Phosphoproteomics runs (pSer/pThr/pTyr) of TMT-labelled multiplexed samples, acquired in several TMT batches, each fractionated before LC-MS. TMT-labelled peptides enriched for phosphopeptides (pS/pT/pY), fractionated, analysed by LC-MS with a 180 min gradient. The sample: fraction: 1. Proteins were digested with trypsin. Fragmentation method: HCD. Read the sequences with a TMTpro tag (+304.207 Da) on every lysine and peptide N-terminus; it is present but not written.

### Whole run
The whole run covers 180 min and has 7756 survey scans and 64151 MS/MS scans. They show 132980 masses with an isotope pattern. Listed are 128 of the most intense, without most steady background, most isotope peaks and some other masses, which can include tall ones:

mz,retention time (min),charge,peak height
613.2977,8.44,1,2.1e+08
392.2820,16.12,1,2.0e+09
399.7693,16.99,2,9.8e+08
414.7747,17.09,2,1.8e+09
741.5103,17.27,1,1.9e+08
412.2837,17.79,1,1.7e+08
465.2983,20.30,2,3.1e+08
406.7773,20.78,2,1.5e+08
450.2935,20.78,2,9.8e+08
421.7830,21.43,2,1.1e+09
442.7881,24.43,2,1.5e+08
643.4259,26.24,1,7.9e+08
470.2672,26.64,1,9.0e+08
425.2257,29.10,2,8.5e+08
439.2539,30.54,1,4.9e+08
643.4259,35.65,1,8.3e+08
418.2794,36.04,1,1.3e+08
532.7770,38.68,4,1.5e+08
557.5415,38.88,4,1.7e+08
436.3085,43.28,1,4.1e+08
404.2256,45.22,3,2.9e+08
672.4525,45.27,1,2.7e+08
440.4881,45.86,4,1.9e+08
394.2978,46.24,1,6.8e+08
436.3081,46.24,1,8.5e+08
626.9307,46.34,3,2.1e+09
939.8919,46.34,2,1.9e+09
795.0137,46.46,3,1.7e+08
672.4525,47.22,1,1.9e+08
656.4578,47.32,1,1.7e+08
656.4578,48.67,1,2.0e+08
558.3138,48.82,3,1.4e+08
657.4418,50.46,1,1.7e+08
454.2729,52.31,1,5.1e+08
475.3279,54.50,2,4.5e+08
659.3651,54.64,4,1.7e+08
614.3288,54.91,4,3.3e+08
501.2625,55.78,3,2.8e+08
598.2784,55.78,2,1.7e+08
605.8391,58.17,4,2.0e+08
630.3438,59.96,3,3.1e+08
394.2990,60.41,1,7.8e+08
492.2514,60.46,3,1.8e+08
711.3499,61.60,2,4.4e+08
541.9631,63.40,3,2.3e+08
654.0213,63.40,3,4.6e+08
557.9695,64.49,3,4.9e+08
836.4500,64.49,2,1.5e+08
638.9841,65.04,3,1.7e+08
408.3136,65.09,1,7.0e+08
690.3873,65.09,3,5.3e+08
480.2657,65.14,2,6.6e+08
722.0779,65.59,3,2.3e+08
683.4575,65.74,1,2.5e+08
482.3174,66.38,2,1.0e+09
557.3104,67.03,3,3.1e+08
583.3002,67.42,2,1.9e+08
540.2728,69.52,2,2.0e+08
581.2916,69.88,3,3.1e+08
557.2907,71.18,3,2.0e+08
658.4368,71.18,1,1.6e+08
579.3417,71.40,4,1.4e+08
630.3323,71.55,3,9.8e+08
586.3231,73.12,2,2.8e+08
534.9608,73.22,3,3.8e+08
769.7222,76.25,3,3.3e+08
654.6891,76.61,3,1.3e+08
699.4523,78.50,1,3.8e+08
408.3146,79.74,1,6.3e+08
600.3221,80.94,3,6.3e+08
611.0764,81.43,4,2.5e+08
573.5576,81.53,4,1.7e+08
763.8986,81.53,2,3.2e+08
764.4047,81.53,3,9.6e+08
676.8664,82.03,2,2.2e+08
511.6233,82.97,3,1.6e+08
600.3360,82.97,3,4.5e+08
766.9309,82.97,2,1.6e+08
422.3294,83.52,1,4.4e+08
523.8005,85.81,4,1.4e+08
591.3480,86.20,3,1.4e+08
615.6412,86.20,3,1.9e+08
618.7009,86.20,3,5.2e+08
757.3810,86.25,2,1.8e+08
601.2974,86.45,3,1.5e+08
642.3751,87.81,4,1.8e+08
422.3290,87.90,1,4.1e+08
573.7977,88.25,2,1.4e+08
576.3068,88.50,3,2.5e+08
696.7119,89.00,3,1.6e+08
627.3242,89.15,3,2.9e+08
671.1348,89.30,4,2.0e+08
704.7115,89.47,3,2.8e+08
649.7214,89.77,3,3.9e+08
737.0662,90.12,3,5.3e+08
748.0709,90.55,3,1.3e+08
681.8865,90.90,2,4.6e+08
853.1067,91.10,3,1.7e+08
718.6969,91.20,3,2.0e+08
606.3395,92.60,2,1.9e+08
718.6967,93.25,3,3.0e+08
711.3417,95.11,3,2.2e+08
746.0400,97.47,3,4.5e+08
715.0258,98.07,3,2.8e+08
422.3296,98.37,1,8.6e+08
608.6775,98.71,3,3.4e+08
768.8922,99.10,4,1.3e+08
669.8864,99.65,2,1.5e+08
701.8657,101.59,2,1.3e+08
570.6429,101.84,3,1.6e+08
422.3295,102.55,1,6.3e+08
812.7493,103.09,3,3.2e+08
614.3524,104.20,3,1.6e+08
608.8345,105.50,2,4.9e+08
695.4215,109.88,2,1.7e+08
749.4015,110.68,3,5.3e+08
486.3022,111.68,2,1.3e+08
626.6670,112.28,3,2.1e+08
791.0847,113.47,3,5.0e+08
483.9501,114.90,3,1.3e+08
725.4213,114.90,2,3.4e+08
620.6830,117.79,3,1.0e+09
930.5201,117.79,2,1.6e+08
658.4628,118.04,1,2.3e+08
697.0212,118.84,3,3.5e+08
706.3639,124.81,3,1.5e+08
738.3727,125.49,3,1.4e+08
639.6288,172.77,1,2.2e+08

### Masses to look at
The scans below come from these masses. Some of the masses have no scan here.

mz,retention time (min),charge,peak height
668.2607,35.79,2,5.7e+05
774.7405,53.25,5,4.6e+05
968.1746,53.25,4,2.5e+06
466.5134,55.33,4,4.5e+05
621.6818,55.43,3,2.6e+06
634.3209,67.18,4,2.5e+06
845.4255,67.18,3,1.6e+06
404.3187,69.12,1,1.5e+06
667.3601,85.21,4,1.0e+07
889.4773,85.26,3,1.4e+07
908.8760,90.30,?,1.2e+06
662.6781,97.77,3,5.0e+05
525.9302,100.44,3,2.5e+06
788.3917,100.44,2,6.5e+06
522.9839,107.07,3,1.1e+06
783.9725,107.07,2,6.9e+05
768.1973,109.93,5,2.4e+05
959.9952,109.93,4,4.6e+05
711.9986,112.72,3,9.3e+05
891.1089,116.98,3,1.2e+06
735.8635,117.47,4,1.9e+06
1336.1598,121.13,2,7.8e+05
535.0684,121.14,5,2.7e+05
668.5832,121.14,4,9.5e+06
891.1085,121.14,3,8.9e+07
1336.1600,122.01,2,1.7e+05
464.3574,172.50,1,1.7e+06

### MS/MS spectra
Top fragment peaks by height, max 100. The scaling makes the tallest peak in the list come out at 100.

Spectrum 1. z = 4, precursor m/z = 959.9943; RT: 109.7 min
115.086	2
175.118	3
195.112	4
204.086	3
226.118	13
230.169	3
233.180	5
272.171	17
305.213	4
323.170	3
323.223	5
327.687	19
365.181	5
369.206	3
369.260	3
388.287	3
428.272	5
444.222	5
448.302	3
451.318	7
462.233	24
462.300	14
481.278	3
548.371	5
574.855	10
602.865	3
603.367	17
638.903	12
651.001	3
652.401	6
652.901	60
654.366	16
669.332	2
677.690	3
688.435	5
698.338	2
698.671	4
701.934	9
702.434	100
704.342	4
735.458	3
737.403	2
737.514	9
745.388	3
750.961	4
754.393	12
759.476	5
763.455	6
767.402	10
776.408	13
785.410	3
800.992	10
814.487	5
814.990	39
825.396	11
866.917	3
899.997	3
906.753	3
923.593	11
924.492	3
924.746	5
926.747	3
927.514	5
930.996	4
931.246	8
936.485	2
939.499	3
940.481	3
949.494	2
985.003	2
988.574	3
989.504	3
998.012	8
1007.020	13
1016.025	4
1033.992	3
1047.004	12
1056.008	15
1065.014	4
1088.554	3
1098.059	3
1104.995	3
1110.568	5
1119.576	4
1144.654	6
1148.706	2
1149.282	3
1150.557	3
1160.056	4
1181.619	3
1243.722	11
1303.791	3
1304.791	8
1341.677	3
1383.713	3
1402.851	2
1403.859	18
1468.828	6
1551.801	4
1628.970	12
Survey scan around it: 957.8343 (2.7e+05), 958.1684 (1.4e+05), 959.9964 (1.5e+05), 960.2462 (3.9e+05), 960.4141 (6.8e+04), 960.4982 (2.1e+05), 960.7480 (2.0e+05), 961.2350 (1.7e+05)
Assigned peaks:
175.118,y1 +R
272.171,y2 +P
428.272,y3 +R
654.366,y5 +PE
327.687,y5++
1150.557,y9
825.396,y14++
1104.995,y19++
737.514,b1 +K
369.260,b1++
923.593,b2 +W
462.300,b2++
1148.706,b4 +PQ
574.855,b4++
603.367,b5++ +G
1304.791,b6 +V
652.901,b6++
1403.859,b7 +V
702.434,b7++
750.961,b8++ +P
1628.970,b9 +Q
814.990,b9++
737.403,y6-H3PO4
369.206,y6-H3PO4++
939.499,y8-H3PO4
1181.619,y10-H3PO4
1383.713,y12-H3PO4
1551.801,y14-H3PO4
776.408,y14-H3PO4++
866.917,y15-H3PO4++
1056.008,y19-H3PO4++
195.112,int PP
226.118,int PQ
323.170,int PQP
481.278,int PQGVV
305.213,cleaved tag
Best hit: KWPQGVVPQPPPST(ph)PATTEITTT(ph)PERPR (fairly high, 95%)

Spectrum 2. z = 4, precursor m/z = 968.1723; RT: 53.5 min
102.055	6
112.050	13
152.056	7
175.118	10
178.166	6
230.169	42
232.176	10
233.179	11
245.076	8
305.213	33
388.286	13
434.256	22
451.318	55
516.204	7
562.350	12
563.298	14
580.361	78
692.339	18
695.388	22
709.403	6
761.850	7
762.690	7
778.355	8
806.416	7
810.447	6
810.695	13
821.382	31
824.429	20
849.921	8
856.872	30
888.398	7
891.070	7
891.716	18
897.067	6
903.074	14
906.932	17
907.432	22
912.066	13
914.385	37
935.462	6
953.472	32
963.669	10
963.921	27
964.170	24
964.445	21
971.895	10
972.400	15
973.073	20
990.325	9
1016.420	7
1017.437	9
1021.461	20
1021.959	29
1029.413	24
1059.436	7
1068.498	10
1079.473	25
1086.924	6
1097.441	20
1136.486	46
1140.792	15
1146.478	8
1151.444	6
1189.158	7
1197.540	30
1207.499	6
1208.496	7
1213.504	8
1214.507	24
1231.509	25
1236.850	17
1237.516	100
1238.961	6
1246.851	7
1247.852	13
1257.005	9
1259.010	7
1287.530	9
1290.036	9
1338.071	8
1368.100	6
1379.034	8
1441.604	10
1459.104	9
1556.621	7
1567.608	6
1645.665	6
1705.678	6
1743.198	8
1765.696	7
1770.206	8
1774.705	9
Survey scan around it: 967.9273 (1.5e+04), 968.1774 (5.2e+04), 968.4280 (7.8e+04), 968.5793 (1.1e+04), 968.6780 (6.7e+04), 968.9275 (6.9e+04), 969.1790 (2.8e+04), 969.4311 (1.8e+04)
Assigned peaks:
451.318,y1 +K
580.361,y2 +E
695.388,y3 +D
824.429,y4 +E
953.472,y5 +E
1068.498,y6 +D
1197.540,y7 +E
1441.604,y9 +ED
856.872,y11++ +RD
914.385,y12++ +D
971.895,y13++ +D
1029.413,y14++ +D
1086.924,y15++ +D
1151.444,y16++ +E
912.066,y17+++ +K
434.256,b1 +E
563.298,b2 +E
692.339,b3 +E
821.382,b4 +E
1021.461,b6 +AE
1136.486,b7 +D
906.932,b10++ +KED
964.445,b11++ +D
1021.959,b12++ +D
1079.473,b13++ +D
891.716,b17+++
1459.104,b19++ +ED
973.073,b19+++
1645.665,b22++ +EED
1097.441,b22+++
562.350,y2-H2O
806.416,y4-H2O
935.462,y5-H2O
963.669,p-H2O++++
963.921,p-NH3++++
245.076,int ED
516.204,int DRDE
102.055,imm. E
305.213,cleaved tag
907.432,b10++ isotope
964.170,p-NH3++++ isotope
972.400,y13++ isotope
Best hit: EEEEAEDKEDDDDRDEDEDEEDEK (high, 99%)

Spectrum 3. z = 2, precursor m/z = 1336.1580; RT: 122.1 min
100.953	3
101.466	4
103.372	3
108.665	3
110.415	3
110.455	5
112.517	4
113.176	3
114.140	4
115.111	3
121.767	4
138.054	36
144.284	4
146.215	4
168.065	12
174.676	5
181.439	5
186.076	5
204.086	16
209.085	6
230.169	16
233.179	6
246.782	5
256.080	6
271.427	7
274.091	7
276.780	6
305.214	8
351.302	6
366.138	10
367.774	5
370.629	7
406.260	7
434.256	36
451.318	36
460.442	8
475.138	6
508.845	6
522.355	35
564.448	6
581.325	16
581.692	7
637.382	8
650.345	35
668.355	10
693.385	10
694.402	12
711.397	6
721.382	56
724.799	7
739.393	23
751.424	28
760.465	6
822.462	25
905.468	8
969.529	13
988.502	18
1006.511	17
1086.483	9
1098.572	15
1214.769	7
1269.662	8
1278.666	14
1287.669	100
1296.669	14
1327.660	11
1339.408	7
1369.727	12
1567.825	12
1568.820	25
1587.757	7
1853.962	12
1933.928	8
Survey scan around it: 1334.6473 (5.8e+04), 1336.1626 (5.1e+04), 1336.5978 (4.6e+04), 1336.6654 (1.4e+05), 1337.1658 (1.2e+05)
Assigned peaks:
451.318,y1 +K
522.355,y2 +A
637.382,y3 +D
694.402,y4 +G
751.424,y5 +G
822.462,y6 +A
969.529,y7 +F
1098.572,y8 +E
1369.727,y11 +GTL
1567.825,y13 +PT
434.256,b1 +E
581.325,b2 +F
668.355,b3 +S
739.393,b4 +A
650.345,b3-H2O
721.382,b4-H2O
905.468,b6-H3PO4
1006.511,b7-H3PO4
1086.483,b7-H2O
406.260,a1
711.397,a4
305.214,cleaved tag
Best hit: EFSAPS(ph)TPTGTLEFAGGDAK (low, 55%) / EFSAPST(ph)PTGTLEFAGGDAK (low, 45%)
These differ only in where the modification sits.

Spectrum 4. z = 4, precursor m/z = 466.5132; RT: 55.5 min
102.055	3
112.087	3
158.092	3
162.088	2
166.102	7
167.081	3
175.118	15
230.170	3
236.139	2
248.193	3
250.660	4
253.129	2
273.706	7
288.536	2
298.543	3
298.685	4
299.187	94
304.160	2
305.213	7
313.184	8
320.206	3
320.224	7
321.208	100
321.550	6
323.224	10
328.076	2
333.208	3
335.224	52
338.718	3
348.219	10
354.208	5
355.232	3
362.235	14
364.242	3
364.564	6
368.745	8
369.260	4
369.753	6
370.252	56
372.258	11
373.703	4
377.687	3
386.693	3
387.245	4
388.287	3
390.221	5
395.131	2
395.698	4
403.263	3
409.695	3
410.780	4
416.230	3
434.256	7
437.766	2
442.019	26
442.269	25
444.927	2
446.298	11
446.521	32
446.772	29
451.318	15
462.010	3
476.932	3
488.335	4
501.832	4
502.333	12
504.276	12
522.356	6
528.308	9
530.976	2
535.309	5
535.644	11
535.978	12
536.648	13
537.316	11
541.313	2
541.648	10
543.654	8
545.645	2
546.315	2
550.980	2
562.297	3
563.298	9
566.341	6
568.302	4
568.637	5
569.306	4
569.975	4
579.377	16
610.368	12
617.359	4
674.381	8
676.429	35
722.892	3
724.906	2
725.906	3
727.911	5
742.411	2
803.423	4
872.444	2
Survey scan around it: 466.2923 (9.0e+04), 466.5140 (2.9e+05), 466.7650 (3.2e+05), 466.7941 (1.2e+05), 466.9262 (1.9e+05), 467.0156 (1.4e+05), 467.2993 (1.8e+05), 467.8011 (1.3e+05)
Assigned peaks:
175.118,y1 +R
304.160,y2 +E
504.276,y4 +SL
617.359,y5 +L
674.381,y6 +G
803.423,y7 +E
369.260,b1++ +K
298.543,b2+++ +R
354.208,b3+++ +S(ph)
416.230,b5+++ +EG
158.092,y1-NH3
872.444,y8-H3PO4
442.019,p-H3PO4++++
462.010,p-H2O++++
102.055,imm. E
112.087,imm. R-NH3
305.213,cleaved tag
442.269,p-H3PO4++++ isotope
Best hit: KRS(ph)EGLSLER (fairly high, 90%)

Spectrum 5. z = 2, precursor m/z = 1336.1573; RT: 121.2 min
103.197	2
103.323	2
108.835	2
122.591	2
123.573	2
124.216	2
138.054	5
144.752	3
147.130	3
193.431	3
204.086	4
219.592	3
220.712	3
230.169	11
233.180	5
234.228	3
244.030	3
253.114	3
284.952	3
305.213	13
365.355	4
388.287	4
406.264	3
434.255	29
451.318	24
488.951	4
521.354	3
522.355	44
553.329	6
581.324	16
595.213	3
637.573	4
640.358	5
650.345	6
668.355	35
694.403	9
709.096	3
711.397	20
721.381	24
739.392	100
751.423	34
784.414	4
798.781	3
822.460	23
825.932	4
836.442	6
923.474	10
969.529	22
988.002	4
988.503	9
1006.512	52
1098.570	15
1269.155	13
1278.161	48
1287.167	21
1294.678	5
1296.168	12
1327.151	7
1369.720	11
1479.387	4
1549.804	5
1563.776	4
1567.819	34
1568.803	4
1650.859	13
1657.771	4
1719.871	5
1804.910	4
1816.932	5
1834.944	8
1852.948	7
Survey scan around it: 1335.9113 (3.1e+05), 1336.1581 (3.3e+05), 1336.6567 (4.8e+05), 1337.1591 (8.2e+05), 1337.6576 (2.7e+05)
Assigned peaks:
451.318,y1 +K
522.355,y2 +A
694.403,y4 +GD
751.423,y5 +G
822.460,y6 +A
969.529,y7 +F
1098.570,y8 +E
1369.720,y11 +GTL
1567.819,y13 +PT
784.414,y13++
434.255,b1 +E
581.324,b2 +F
668.355,b3 +S
739.392,b4 +A
836.442,b5 +P
923.474,b6 +S
1549.804,y13-H2O
1650.859,y14-H3PO4
825.932,y14-H3PO4++
1834.944,y16-H3PO4
650.345,b3-H2O
721.381,b4-H2O
1006.512,b7-H3PO4
406.264,a1
553.329,a2
640.358,a3
711.397,a4
1287.167,p-H3PO4++
1327.151,p-H2O++
305.213,cleaved tag
Best hit: EFSAPST(ph)PTGTLEFAGGDAK (high, 99%)

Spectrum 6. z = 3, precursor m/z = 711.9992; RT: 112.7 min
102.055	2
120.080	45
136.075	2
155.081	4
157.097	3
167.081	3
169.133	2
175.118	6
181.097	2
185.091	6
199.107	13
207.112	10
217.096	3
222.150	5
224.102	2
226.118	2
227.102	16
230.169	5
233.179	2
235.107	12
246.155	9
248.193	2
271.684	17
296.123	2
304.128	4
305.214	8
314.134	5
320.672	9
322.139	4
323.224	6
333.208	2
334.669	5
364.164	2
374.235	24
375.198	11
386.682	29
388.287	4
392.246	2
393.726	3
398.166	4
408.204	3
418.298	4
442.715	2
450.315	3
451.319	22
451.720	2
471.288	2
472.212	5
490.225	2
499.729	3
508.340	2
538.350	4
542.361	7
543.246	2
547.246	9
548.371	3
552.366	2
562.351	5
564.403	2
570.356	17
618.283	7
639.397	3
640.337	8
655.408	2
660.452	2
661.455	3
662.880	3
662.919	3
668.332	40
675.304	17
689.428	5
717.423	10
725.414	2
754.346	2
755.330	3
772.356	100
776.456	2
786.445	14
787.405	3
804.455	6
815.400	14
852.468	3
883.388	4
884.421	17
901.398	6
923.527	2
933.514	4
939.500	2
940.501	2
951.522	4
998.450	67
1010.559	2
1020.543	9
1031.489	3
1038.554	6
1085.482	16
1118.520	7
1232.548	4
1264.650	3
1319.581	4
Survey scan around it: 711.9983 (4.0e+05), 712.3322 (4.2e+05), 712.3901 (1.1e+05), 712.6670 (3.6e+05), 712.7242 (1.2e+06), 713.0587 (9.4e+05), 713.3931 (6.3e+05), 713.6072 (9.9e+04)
Assigned peaks:
175.118,y1 +R
246.155,y2 +A
375.198,y3 +E
490.225,y4 +D
547.246,y5 +G
618.283,y6 +A
675.304,y7 +G
772.356,y8 +P
386.682,y8++
901.398,y9 +E
998.450,y10 +P
499.729,y10++
1085.482,y11 +S
543.246,y11++
1232.548,y12 +F
1319.581,y13 +S
472.212,b1 +S(ph)
668.332,b3 +PV
815.400,b4 +F
754.346,y8-H2O
755.330,y8-NH3
883.388,y9-H2O
471.288,b2-H3PO4
570.356,b3-H3PO4
717.423,b4-H3PO4
804.455,b5-H3PO4
884.421,b5-H2O
951.522,b6-H3PO4
1031.489,b6-H2O
1038.554,b7-H3PO4
1118.520,b7-H2O
1264.650,b9-H3PO4
640.337,a3
787.405,a4
155.081,int PG
157.097,int SP-CO
167.081,int SP-H2O
185.091,int SP
199.107,int PE-CO
207.112,int FS-CO
217.096,int FS-H2O
226.118,int PGA
227.102,int PE
235.107,int FS
296.123,int SPE-H2O
304.128,int SFS-H2O
314.134,int SPE
322.139,int SFS
398.166,int PGAGD
102.055,imm. E
120.080,imm. F
305.214,cleaved tag
Best hit: S(ph)PVFSFSPEPGAGDEAR (high, 98%)

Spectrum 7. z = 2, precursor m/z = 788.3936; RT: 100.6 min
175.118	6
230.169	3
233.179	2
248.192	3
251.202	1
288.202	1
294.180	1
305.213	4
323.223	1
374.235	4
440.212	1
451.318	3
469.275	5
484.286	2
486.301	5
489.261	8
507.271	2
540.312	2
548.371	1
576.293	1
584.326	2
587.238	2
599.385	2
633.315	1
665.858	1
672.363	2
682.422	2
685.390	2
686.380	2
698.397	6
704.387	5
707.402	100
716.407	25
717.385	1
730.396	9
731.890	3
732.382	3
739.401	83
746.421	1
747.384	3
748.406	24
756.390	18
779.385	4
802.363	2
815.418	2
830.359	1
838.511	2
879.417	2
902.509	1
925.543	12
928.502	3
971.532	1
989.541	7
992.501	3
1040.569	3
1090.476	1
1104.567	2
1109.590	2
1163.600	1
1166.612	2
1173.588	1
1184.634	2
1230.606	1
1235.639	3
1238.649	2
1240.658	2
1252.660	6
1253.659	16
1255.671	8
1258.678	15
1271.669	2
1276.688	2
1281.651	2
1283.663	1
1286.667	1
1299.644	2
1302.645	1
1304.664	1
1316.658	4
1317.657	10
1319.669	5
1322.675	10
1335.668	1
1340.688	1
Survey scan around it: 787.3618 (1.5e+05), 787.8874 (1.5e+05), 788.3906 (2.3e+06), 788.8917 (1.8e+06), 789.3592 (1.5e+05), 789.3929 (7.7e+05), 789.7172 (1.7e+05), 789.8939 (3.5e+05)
Assigned peaks:
175.118,y1 +R
288.202,y2 +L
486.301,y4 +PT
599.385,y5 +L
746.421,y6 +M(ox)
902.509,y8 +GV
989.541,y9 +S
1104.567,y10 +D
587.238,b2 +S(ph)D
830.359,b5 +SGV
1090.476,b7 +M(ox)L
469.275,y4-NH3
682.422,y6-CH4SO
838.511,y8-CH4SO
925.543,y9-CH4SO
971.532,y9-H2O
1040.569,y10-CH4SO
489.261,b2-H3PO4
576.293,b3-H3PO4
633.315,b4-H3PO4
732.382,b5-H3PO4
879.417,b6-H3PO4
992.501,b7-H3PO4
802.363,a5
739.401,p-H3PO4++
756.390,p-CH4SO++
779.385,p-H2O++
305.213,cleaved tag
Best hit: S(ph)DSGVM(ox)LPTLR (high, 98%)

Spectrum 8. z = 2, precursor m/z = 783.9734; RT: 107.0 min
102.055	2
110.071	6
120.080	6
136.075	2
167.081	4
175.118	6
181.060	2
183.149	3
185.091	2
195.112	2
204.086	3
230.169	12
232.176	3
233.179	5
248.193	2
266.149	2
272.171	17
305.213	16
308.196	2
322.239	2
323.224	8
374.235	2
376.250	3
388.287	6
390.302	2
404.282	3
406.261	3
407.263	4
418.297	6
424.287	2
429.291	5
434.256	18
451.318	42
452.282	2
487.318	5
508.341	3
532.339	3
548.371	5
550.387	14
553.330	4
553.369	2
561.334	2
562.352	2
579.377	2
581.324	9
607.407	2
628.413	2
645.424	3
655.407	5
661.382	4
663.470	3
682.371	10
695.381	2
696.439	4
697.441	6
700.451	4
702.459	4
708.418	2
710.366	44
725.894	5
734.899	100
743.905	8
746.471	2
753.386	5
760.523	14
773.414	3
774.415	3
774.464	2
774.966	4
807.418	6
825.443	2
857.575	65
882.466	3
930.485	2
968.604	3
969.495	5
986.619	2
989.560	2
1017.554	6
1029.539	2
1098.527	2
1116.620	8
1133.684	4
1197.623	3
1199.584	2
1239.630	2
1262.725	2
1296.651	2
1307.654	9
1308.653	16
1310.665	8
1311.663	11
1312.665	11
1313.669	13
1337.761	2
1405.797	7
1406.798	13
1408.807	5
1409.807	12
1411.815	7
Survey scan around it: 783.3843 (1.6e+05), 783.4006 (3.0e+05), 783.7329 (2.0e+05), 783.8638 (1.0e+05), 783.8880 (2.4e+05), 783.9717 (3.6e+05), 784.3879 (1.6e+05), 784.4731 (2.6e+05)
Assigned peaks:
451.318,y1 +K
550.387,y2 +V
663.470,y3 +I
760.523,y4 +P
857.575,y5 +P
429.291,y5++
986.619,y6 +E
1133.684,y7 +F
434.256,b1 +E
581.324,b2 +F
710.366,b3 +E
807.418,b4 +P
1017.554,b6 +PI
1116.620,b7 +V
968.604,y6-H2O
406.261,a1
553.330,a2
682.371,a3
989.560,a6
774.966,p-H2O++
308.196,int PPI
407.263,int PPIV
102.055,imm. E
120.080,imm. F
305.213,cleaved tag
Best hit: EFEPPIVK (high, 99%)

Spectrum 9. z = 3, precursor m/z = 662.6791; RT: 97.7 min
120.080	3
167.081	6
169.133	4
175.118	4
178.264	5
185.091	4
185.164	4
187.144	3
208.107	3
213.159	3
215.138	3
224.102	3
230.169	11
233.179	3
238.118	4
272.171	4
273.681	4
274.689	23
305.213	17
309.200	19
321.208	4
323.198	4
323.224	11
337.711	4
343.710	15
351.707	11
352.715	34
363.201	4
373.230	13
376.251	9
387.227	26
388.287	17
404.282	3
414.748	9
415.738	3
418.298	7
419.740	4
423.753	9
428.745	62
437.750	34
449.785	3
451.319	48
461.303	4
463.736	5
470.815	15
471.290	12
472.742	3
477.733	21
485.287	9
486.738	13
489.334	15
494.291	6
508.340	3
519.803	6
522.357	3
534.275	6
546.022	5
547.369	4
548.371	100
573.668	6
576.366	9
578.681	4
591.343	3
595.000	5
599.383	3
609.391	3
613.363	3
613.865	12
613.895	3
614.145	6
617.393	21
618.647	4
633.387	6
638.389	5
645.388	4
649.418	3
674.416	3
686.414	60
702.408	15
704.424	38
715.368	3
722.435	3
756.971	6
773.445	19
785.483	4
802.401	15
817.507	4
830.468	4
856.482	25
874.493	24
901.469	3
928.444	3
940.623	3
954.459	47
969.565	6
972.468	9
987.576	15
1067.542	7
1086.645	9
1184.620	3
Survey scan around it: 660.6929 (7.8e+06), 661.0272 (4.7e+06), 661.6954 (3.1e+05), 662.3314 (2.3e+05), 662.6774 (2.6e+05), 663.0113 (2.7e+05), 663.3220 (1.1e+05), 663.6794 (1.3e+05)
Assigned peaks:
451.319,y1 +K
548.371,y2 +P
274.689,y2++
715.368,y3 +S(ph)
802.401,y4 +S
901.469,y5 +V
376.251,b1 +A
489.334,b2 +L
576.366,b3 +S
633.387,b4 +G
972.468,b7 +S(ph)AT
1184.620,b9 +LV
617.393,y3-H3PO4
309.200,y3-H3PO4++
704.424,y4-H3PO4
352.715,y4-H3PO4++
702.408,b5-H3PO4
773.445,b6-H3PO4
874.493,b7-H3PO4
954.459,b7-H2O
987.576,b8-H3PO4
1067.542,b8-H2O
1086.645,b9-H3PO4
185.164,int LV-CO
187.144,int TL-CO
213.159,int LV
215.138,int TL
305.213,cleaved tag
Best hit: ALSGS(ph)ATLVSS(ph)PK (high, 99%)

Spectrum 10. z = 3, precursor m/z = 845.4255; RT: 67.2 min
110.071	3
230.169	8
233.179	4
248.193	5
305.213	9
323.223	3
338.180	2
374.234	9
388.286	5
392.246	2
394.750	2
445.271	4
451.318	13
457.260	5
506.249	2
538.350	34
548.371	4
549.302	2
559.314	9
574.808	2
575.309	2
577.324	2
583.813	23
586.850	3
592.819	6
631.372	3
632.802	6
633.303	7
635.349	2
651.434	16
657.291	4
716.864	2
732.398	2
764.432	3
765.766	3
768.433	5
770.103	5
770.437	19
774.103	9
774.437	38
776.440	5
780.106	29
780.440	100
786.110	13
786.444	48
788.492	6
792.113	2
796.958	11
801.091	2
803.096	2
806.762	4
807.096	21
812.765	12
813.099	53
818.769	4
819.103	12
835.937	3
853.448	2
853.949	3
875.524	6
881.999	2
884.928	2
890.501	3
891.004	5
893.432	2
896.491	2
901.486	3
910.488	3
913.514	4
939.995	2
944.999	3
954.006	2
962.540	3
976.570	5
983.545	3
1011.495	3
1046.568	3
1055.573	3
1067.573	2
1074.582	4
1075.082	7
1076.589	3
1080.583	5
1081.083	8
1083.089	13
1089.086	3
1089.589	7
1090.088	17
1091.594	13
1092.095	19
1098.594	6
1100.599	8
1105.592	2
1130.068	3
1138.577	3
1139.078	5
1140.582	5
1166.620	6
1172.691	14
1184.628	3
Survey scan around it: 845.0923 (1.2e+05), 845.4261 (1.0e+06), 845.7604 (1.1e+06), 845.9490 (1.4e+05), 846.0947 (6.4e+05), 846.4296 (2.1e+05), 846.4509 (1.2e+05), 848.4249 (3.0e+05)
Assigned peaks:
451.318,y1 +K
538.350,y2 +S
651.434,y3 +I
788.492,y4 +H
394.750,y4++
875.524,y5 +S
976.570,y6 +T
1172.691,y8 +PV
586.850,y8++
657.291,b3 +S(ph)AN
1011.495,b6 +PTR
506.249,b6++
890.501,y14-H3PO4++
445.271,b2-H3PO4
559.314,b3-H3PO4
913.514,b6-H3PO4
457.260,b6-H3PO4++
549.302,b8-H3PO4++
632.802,b9-H3PO4++
893.432,b14-H3PO4++
812.765,p-H3PO4+++
110.071,imm. H
305.213,cleaved tag
633.303,b9-H3PO4++ isotope
891.004,y14-H3PO4++ isotope
Best hit: S(ph)ANPTRPSS(ph)PVTSHISK (fairly high, 95%)

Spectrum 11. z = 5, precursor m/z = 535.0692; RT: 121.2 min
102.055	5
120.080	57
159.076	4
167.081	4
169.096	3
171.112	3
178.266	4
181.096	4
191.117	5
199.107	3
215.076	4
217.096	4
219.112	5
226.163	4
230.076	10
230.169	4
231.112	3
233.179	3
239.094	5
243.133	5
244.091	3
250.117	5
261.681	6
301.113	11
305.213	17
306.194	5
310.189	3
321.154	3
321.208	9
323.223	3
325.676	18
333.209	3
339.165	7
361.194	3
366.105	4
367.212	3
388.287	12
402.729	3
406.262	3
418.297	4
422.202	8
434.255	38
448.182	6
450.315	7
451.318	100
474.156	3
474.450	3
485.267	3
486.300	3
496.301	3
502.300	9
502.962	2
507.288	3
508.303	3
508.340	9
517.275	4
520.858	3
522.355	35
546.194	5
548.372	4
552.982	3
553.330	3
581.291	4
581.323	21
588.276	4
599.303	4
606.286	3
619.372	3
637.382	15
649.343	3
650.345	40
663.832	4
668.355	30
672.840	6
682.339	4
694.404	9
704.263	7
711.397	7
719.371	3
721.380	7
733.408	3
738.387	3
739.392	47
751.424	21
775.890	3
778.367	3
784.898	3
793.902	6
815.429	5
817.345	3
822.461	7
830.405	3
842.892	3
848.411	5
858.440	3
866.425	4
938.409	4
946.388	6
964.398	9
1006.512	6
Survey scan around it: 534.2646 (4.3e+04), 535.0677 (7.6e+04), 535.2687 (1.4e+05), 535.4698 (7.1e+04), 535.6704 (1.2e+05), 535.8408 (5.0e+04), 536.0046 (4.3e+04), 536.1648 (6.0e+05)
The same neutral mass as scan 5, at another charge and at about the same time. Shared peaks include that scan's b2, b3, b4, y1, y2, y4, y5 and y6.
Assigned peaks:
451.318,y1 +K
226.163,y1++
522.355,y2 +A
261.681,y2++
637.382,y3 +D
694.404,y4 +G
751.424,y5 +G
822.461,y6 +A
485.267,y7++ +F
434.255,b1 +E
581.323,b2 +F
668.355,b3 +S
739.392,b4 +A
619.372,y3-H2O
310.189,y3-H2O++
733.408,y5-H2O
367.212,y5-H2O++
402.729,y6-H2O++
650.345,b3-H2O
721.380,b4-H2O
1006.512,b7-H3PO4
406.262,a1
553.330,a2
711.397,a4
159.076,int SA
169.096,int AP
171.112,int PT-CO
181.096,int PT-H2O
191.117,int FA-CO
199.107,int PT
219.112,int FA
230.076,int GGD
243.133,int LE
244.091,int GDA
301.113,int AGGD
366.105,int PST(ph)
599.303,int PTGTLE
102.055,imm. E
120.080,imm. F
305.213,cleaved tag
Best hit: EFSAPST(ph)PTGTLEFAGGDAK (low, 50%) / EFSAPS(ph)TPTGTLEFAGGDAK (very low, 35%) / EFSAPSTPTGT(ph)LEFAGGDAK (very low, 5%) / EFSAPSTPT(ph)GTLEFAGGDAK (very low, 5%)
These differ only in where the modification sits.

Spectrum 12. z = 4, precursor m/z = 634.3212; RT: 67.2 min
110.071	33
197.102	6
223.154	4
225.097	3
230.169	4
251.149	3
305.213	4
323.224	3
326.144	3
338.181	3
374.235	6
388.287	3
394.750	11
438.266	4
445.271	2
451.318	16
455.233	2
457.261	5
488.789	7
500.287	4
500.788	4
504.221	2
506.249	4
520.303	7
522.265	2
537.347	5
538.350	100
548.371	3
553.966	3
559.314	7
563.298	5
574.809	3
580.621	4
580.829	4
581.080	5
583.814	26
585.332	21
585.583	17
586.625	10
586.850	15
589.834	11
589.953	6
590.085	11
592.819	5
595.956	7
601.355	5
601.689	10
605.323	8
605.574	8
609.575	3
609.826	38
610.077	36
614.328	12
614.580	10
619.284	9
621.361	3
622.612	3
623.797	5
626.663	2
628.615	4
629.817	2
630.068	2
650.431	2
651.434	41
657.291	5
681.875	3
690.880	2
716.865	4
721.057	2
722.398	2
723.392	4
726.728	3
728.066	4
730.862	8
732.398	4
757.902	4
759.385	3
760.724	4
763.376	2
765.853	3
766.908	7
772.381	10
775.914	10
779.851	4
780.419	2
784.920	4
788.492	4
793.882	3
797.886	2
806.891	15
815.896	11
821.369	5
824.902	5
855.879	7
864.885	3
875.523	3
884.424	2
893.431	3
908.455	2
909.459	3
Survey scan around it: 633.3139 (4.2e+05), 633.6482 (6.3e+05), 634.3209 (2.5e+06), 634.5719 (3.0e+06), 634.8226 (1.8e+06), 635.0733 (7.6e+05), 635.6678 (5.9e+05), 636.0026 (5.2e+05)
The same neutral mass as scan 10, in a different charge state and at about the same time. Recurring here: that scan's b6++, y1, y2, y3, y4, y4++, y5 and y8++.
Assigned peaks:
451.318,y1 +K
538.350,y2 +S
651.434,y3 +I
788.492,y4 +H
394.750,y4++
875.523,y5 +S
438.266,y5++
488.789,y6++ +T
586.850,y8++ +PV
626.663,y14+++
657.291,b3 +S(ph)AN
506.249,b6++ +PTR
779.851,b11++
628.615,b14+++ +TSH
621.361,y9-H3PO4++
445.271,b2-H3PO4
559.314,b3-H3PO4
457.261,b6-H3PO4++
730.862,b11-H3PO4++
821.369,b12-H2O++
824.902,b13-H3PO4++
864.885,b13-H2O++
893.431,b14-H3PO4++
609.826,p-H3PO4++++
629.817,p-H2O++++
630.068,p-NH3++++
197.102,int SH-CO
223.154,int HI-CO
225.097,int SH
251.149,int HI
326.144,int TSH
338.181,int SHI
522.265,int PVTSH
110.071,imm. H
305.213,cleaved tag
610.077,p-H3PO4++++ isotope
Best hit: S(ph)ANPTRPSS(ph)PVTSHISK (fairly high, 95%)

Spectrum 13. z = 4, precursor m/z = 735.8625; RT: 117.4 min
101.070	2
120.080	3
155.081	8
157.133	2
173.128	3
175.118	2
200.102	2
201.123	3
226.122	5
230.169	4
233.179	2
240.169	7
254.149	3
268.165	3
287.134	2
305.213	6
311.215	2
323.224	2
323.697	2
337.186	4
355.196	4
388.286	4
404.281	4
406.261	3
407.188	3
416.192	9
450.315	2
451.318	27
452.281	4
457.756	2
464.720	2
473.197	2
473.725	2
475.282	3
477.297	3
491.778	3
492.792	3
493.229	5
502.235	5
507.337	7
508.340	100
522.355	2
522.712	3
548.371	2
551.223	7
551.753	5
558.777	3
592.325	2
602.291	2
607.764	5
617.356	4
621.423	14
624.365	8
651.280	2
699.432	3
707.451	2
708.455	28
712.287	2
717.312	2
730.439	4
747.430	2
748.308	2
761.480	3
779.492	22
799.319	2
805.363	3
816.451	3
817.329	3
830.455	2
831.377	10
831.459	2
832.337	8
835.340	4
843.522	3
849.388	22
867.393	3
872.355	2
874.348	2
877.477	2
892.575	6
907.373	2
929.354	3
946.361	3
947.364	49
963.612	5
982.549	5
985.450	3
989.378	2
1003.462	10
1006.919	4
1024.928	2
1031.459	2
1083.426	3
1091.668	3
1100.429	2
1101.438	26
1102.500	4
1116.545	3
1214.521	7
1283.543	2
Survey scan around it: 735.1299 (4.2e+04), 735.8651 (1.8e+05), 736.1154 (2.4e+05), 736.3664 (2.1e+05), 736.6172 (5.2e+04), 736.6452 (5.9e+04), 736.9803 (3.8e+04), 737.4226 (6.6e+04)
Assigned peaks:
451.318,y1 +K
508.340,y2 +G
621.423,y3 +L
311.215,y3++
708.455,y4 +S
779.492,y5 +A
892.575,y6 +L
963.612,y7 +A
1091.668,y8 +Q
406.261,b1 +T
717.312,b4 +S(ph)GS
832.337,b5 +D
947.364,b6 +D
1101.438,b8 +PG
1214.521,b9 +L
761.480,y5-H2O
475.282,b2-H3PO4
849.388,b6-H3PO4
929.354,b6-H2O
1003.462,b8-H3PO4
1083.426,b8-H2O
1116.545,b9-H3PO4
1283.543,b10-H2O
155.081,int PG
173.128,int LS-CO
200.102,int AQ
201.123,int LS
268.165,int PGL
287.134,int SAQ
355.196,int PGLS
101.070,imm. Q
305.213,cleaved tag
Best hit: TS(ph)GSDDPGLSSSTDSAQALASLGK (medium, 65%) / TSGS(ph)DDPGLSSSTDSAQALASLGK (very low, 30%)
These differ only in where the modification sits.

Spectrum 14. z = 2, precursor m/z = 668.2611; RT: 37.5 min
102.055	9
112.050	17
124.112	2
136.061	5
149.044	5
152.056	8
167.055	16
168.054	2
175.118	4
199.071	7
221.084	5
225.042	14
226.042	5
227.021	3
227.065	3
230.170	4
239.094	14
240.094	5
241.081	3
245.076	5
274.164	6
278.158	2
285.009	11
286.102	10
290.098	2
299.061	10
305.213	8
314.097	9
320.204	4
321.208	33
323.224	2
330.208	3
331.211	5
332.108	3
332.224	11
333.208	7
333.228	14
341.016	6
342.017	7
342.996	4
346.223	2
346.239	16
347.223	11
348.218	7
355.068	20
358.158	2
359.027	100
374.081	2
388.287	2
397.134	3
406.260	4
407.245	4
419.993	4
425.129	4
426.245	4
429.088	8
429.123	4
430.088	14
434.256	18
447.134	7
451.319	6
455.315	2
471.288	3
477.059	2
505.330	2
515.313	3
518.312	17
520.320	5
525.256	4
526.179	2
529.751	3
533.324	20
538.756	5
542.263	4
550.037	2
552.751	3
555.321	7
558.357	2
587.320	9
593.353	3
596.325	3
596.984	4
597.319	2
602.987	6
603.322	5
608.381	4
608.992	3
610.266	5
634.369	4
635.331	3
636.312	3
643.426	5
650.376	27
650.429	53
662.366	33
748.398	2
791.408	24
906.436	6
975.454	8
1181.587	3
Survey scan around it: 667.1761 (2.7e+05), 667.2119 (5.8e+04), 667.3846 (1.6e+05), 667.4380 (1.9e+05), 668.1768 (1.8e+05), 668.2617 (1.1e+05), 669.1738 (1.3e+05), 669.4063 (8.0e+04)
Assigned peaks:
430.088,y3 +S(ph)ED
434.256,b1 +E
533.324,b2 +V
662.366,b3 +E
791.408,b4 +E
906.436,b5 +D
245.076,y2-H2O
332.108,y3-H3PO4
447.134,y4-H3PO4
515.313,b2-H2O
975.454,b6-H3PO4
406.260,a1
505.330,a2
634.369,a3
102.055,imm. E
305.213,cleaved tag
Best hit: EVEEDS(ph)ED (high, 99%)

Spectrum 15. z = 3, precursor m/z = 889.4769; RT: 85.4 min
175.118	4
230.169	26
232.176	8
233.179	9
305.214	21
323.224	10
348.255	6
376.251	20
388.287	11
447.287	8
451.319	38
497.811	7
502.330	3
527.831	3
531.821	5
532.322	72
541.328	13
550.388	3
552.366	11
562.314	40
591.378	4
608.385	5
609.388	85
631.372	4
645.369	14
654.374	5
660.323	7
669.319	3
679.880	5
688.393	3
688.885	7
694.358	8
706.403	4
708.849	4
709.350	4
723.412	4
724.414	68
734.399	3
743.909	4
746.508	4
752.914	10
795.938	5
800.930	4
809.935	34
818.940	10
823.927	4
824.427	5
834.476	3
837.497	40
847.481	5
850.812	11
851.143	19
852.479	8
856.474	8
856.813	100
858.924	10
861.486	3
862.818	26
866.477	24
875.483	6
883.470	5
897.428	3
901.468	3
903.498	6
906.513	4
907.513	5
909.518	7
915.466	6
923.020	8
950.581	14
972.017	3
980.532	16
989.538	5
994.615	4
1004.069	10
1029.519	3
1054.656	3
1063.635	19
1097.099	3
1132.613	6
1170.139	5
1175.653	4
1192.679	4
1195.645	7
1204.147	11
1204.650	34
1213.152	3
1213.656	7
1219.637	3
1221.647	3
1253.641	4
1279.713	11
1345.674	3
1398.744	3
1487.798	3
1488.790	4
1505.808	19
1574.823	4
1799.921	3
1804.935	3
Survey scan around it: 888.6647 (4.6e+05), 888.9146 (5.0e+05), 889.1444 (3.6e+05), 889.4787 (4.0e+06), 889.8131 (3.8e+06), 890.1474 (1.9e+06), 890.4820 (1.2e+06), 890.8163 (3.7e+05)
Assigned peaks:
451.319,y1 +K
552.366,y2 +T
609.388,y3 +G
724.414,y4 +D
837.497,y5 +I
950.581,y6 +L
1192.679,y8 +QN
1279.713,y9 +S
1505.808,y11 +PE
376.251,b1 +A
447.287,b2 +A
562.314,b3 +D
994.615,b4 +K
497.811,b4++
694.358,b7++ +S(ph)PE
858.924,b10++ +SQN
915.466,b11++ +L
1029.519,b13++ +ID
591.378,y3-H2O
706.403,y4-H2O
1175.653,y8-NH3
1487.798,y11-H2O
1488.790,y11-NH3
1574.823,y12-H3PO4
1004.069,y13-H3PO4++
1097.099,y15-H3PO4++
1063.635,b5-H3PO4
532.322,b5-H3PO4++
645.369,b7-H3PO4++
688.885,b8-H3PO4++
752.914,b9-H3PO4++
809.935,b10-H3PO4++
866.477,b11-H3PO4++
923.020,b12-H3PO4++
980.532,b13-H3PO4++
348.255,a1
856.813,p-H3PO4+++
883.470,p-H2O+++
669.319,int PESQNL
305.214,cleaved tag
Best hit: AADKS(ph)PESQNLIDGTK (high, 99%)

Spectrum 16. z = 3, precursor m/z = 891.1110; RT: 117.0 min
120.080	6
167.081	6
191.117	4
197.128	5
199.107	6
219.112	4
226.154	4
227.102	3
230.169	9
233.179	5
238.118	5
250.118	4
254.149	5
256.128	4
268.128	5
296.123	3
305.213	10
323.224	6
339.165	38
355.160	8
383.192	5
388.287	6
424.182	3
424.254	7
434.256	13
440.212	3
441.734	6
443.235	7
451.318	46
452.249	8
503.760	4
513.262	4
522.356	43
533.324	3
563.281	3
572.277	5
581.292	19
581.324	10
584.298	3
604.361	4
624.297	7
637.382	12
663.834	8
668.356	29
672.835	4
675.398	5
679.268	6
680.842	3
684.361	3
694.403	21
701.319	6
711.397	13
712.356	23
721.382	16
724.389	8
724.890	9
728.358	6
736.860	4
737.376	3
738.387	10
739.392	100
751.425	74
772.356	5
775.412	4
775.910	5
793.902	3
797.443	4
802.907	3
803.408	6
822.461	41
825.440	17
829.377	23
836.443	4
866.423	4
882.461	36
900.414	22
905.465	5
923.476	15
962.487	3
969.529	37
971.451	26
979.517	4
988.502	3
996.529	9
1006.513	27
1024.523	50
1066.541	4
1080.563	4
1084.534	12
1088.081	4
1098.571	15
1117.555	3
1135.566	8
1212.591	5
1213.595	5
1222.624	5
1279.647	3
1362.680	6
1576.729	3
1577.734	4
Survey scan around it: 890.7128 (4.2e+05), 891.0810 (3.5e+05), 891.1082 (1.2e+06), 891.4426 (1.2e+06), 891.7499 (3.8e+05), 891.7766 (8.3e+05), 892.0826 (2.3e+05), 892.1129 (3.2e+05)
The same neutral mass as scan 5, at another charge, but 4 min earlier. A modification may sit on another residue here, which would move the fragments between the two sites. Shared peaks include scan 5's b6, y1, y2, y4, y5, y6, y7 and y8.
Assigned peaks:
451.318,y1 +K
522.356,y2 +A
637.382,y3 +D
694.403,y4 +G
751.425,y5 +G
822.461,y6 +A
969.529,y7 +F
1098.571,y8 +E
434.256,b1 +E
581.324,b2 +F
668.356,b3 +S
739.392,b4 +A
836.443,b5 +P
923.476,b6 +S
1024.523,b7 +T
1222.624,b9 +PT
1279.647,b10 +G
1080.563,y8-H2O
775.412,y13-H3PO4++
721.382,b4-H2O
905.465,b6-H2O
1006.513,b7-H2O
1362.680,b11-H3PO4
711.397,a4
996.529,a7
191.117,int FA-CO
199.107,int TP
219.112,int FA
238.118,int SAP-H2O
256.128,int SAP
383.192,int PSTP
679.268,int PTGT(ph)LE
120.080,imm. F
305.213,cleaved tag
775.910,y13-H3PO4++ isotope
Best hit: EFSAPSTPTGT(ph)LEFAGGDAK (high, 98%)

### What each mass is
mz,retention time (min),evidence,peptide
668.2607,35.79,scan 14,EVEEDS(ph)ED
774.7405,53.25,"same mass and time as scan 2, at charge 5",EEEEAEDKEDDDDRDEDEDEEDEK
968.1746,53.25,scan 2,EEEEAEDKEDDDDRDEDEDEEDEK
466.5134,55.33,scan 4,KRS(ph)EGLSLER
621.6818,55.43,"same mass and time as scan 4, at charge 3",KRS(ph)EGLSLER
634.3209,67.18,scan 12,S(ph)ANPTRPSS(ph)PVTSHISK
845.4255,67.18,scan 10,S(ph)ANPTRPSS(ph)PVTSHISK
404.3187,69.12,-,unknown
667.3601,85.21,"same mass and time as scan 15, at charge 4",AADKS(ph)PESQNLIDGTK
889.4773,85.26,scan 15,AADKS(ph)PESQNLIDGTK
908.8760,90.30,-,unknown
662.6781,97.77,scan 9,ALSGS(ph)ATLVSS(ph)PK
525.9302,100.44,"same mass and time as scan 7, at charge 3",S(ph)DSGVM(ox)LPTLR
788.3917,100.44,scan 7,S(ph)DSGVM(ox)LPTLR
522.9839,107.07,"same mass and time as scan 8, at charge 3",EFEPPIVK
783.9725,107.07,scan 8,EFEPPIVK
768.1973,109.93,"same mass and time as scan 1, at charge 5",KWPQGVVPQPPPST(ph)PATTEITTT(ph)PERPR
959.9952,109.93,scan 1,KWPQGVVPQPPPST(ph)PATTEITTT(ph)PERPR
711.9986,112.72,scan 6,S(ph)PVFSFSPEPGAGDEAR
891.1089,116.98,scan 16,EFSAPSTPTGT(ph)LEFAGGDAK
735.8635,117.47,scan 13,TS(ph)GSDDPGLSSSTDSAQALASLGK (site uncertain)
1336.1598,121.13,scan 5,EFSAPST(ph)PTGTLEFAGGDAK
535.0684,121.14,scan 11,EFSAPST(ph)PTGTLEFAGGDAK (site uncertain)
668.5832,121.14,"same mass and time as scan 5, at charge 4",EFSAPST(ph)PTGTLEFAGGDAK
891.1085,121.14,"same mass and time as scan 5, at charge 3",EFSAPST(ph)PTGTLEFAGGDAK
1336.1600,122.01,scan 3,EFSAPS(ph)TPTGTLEFAGGDAK (site uncertain)
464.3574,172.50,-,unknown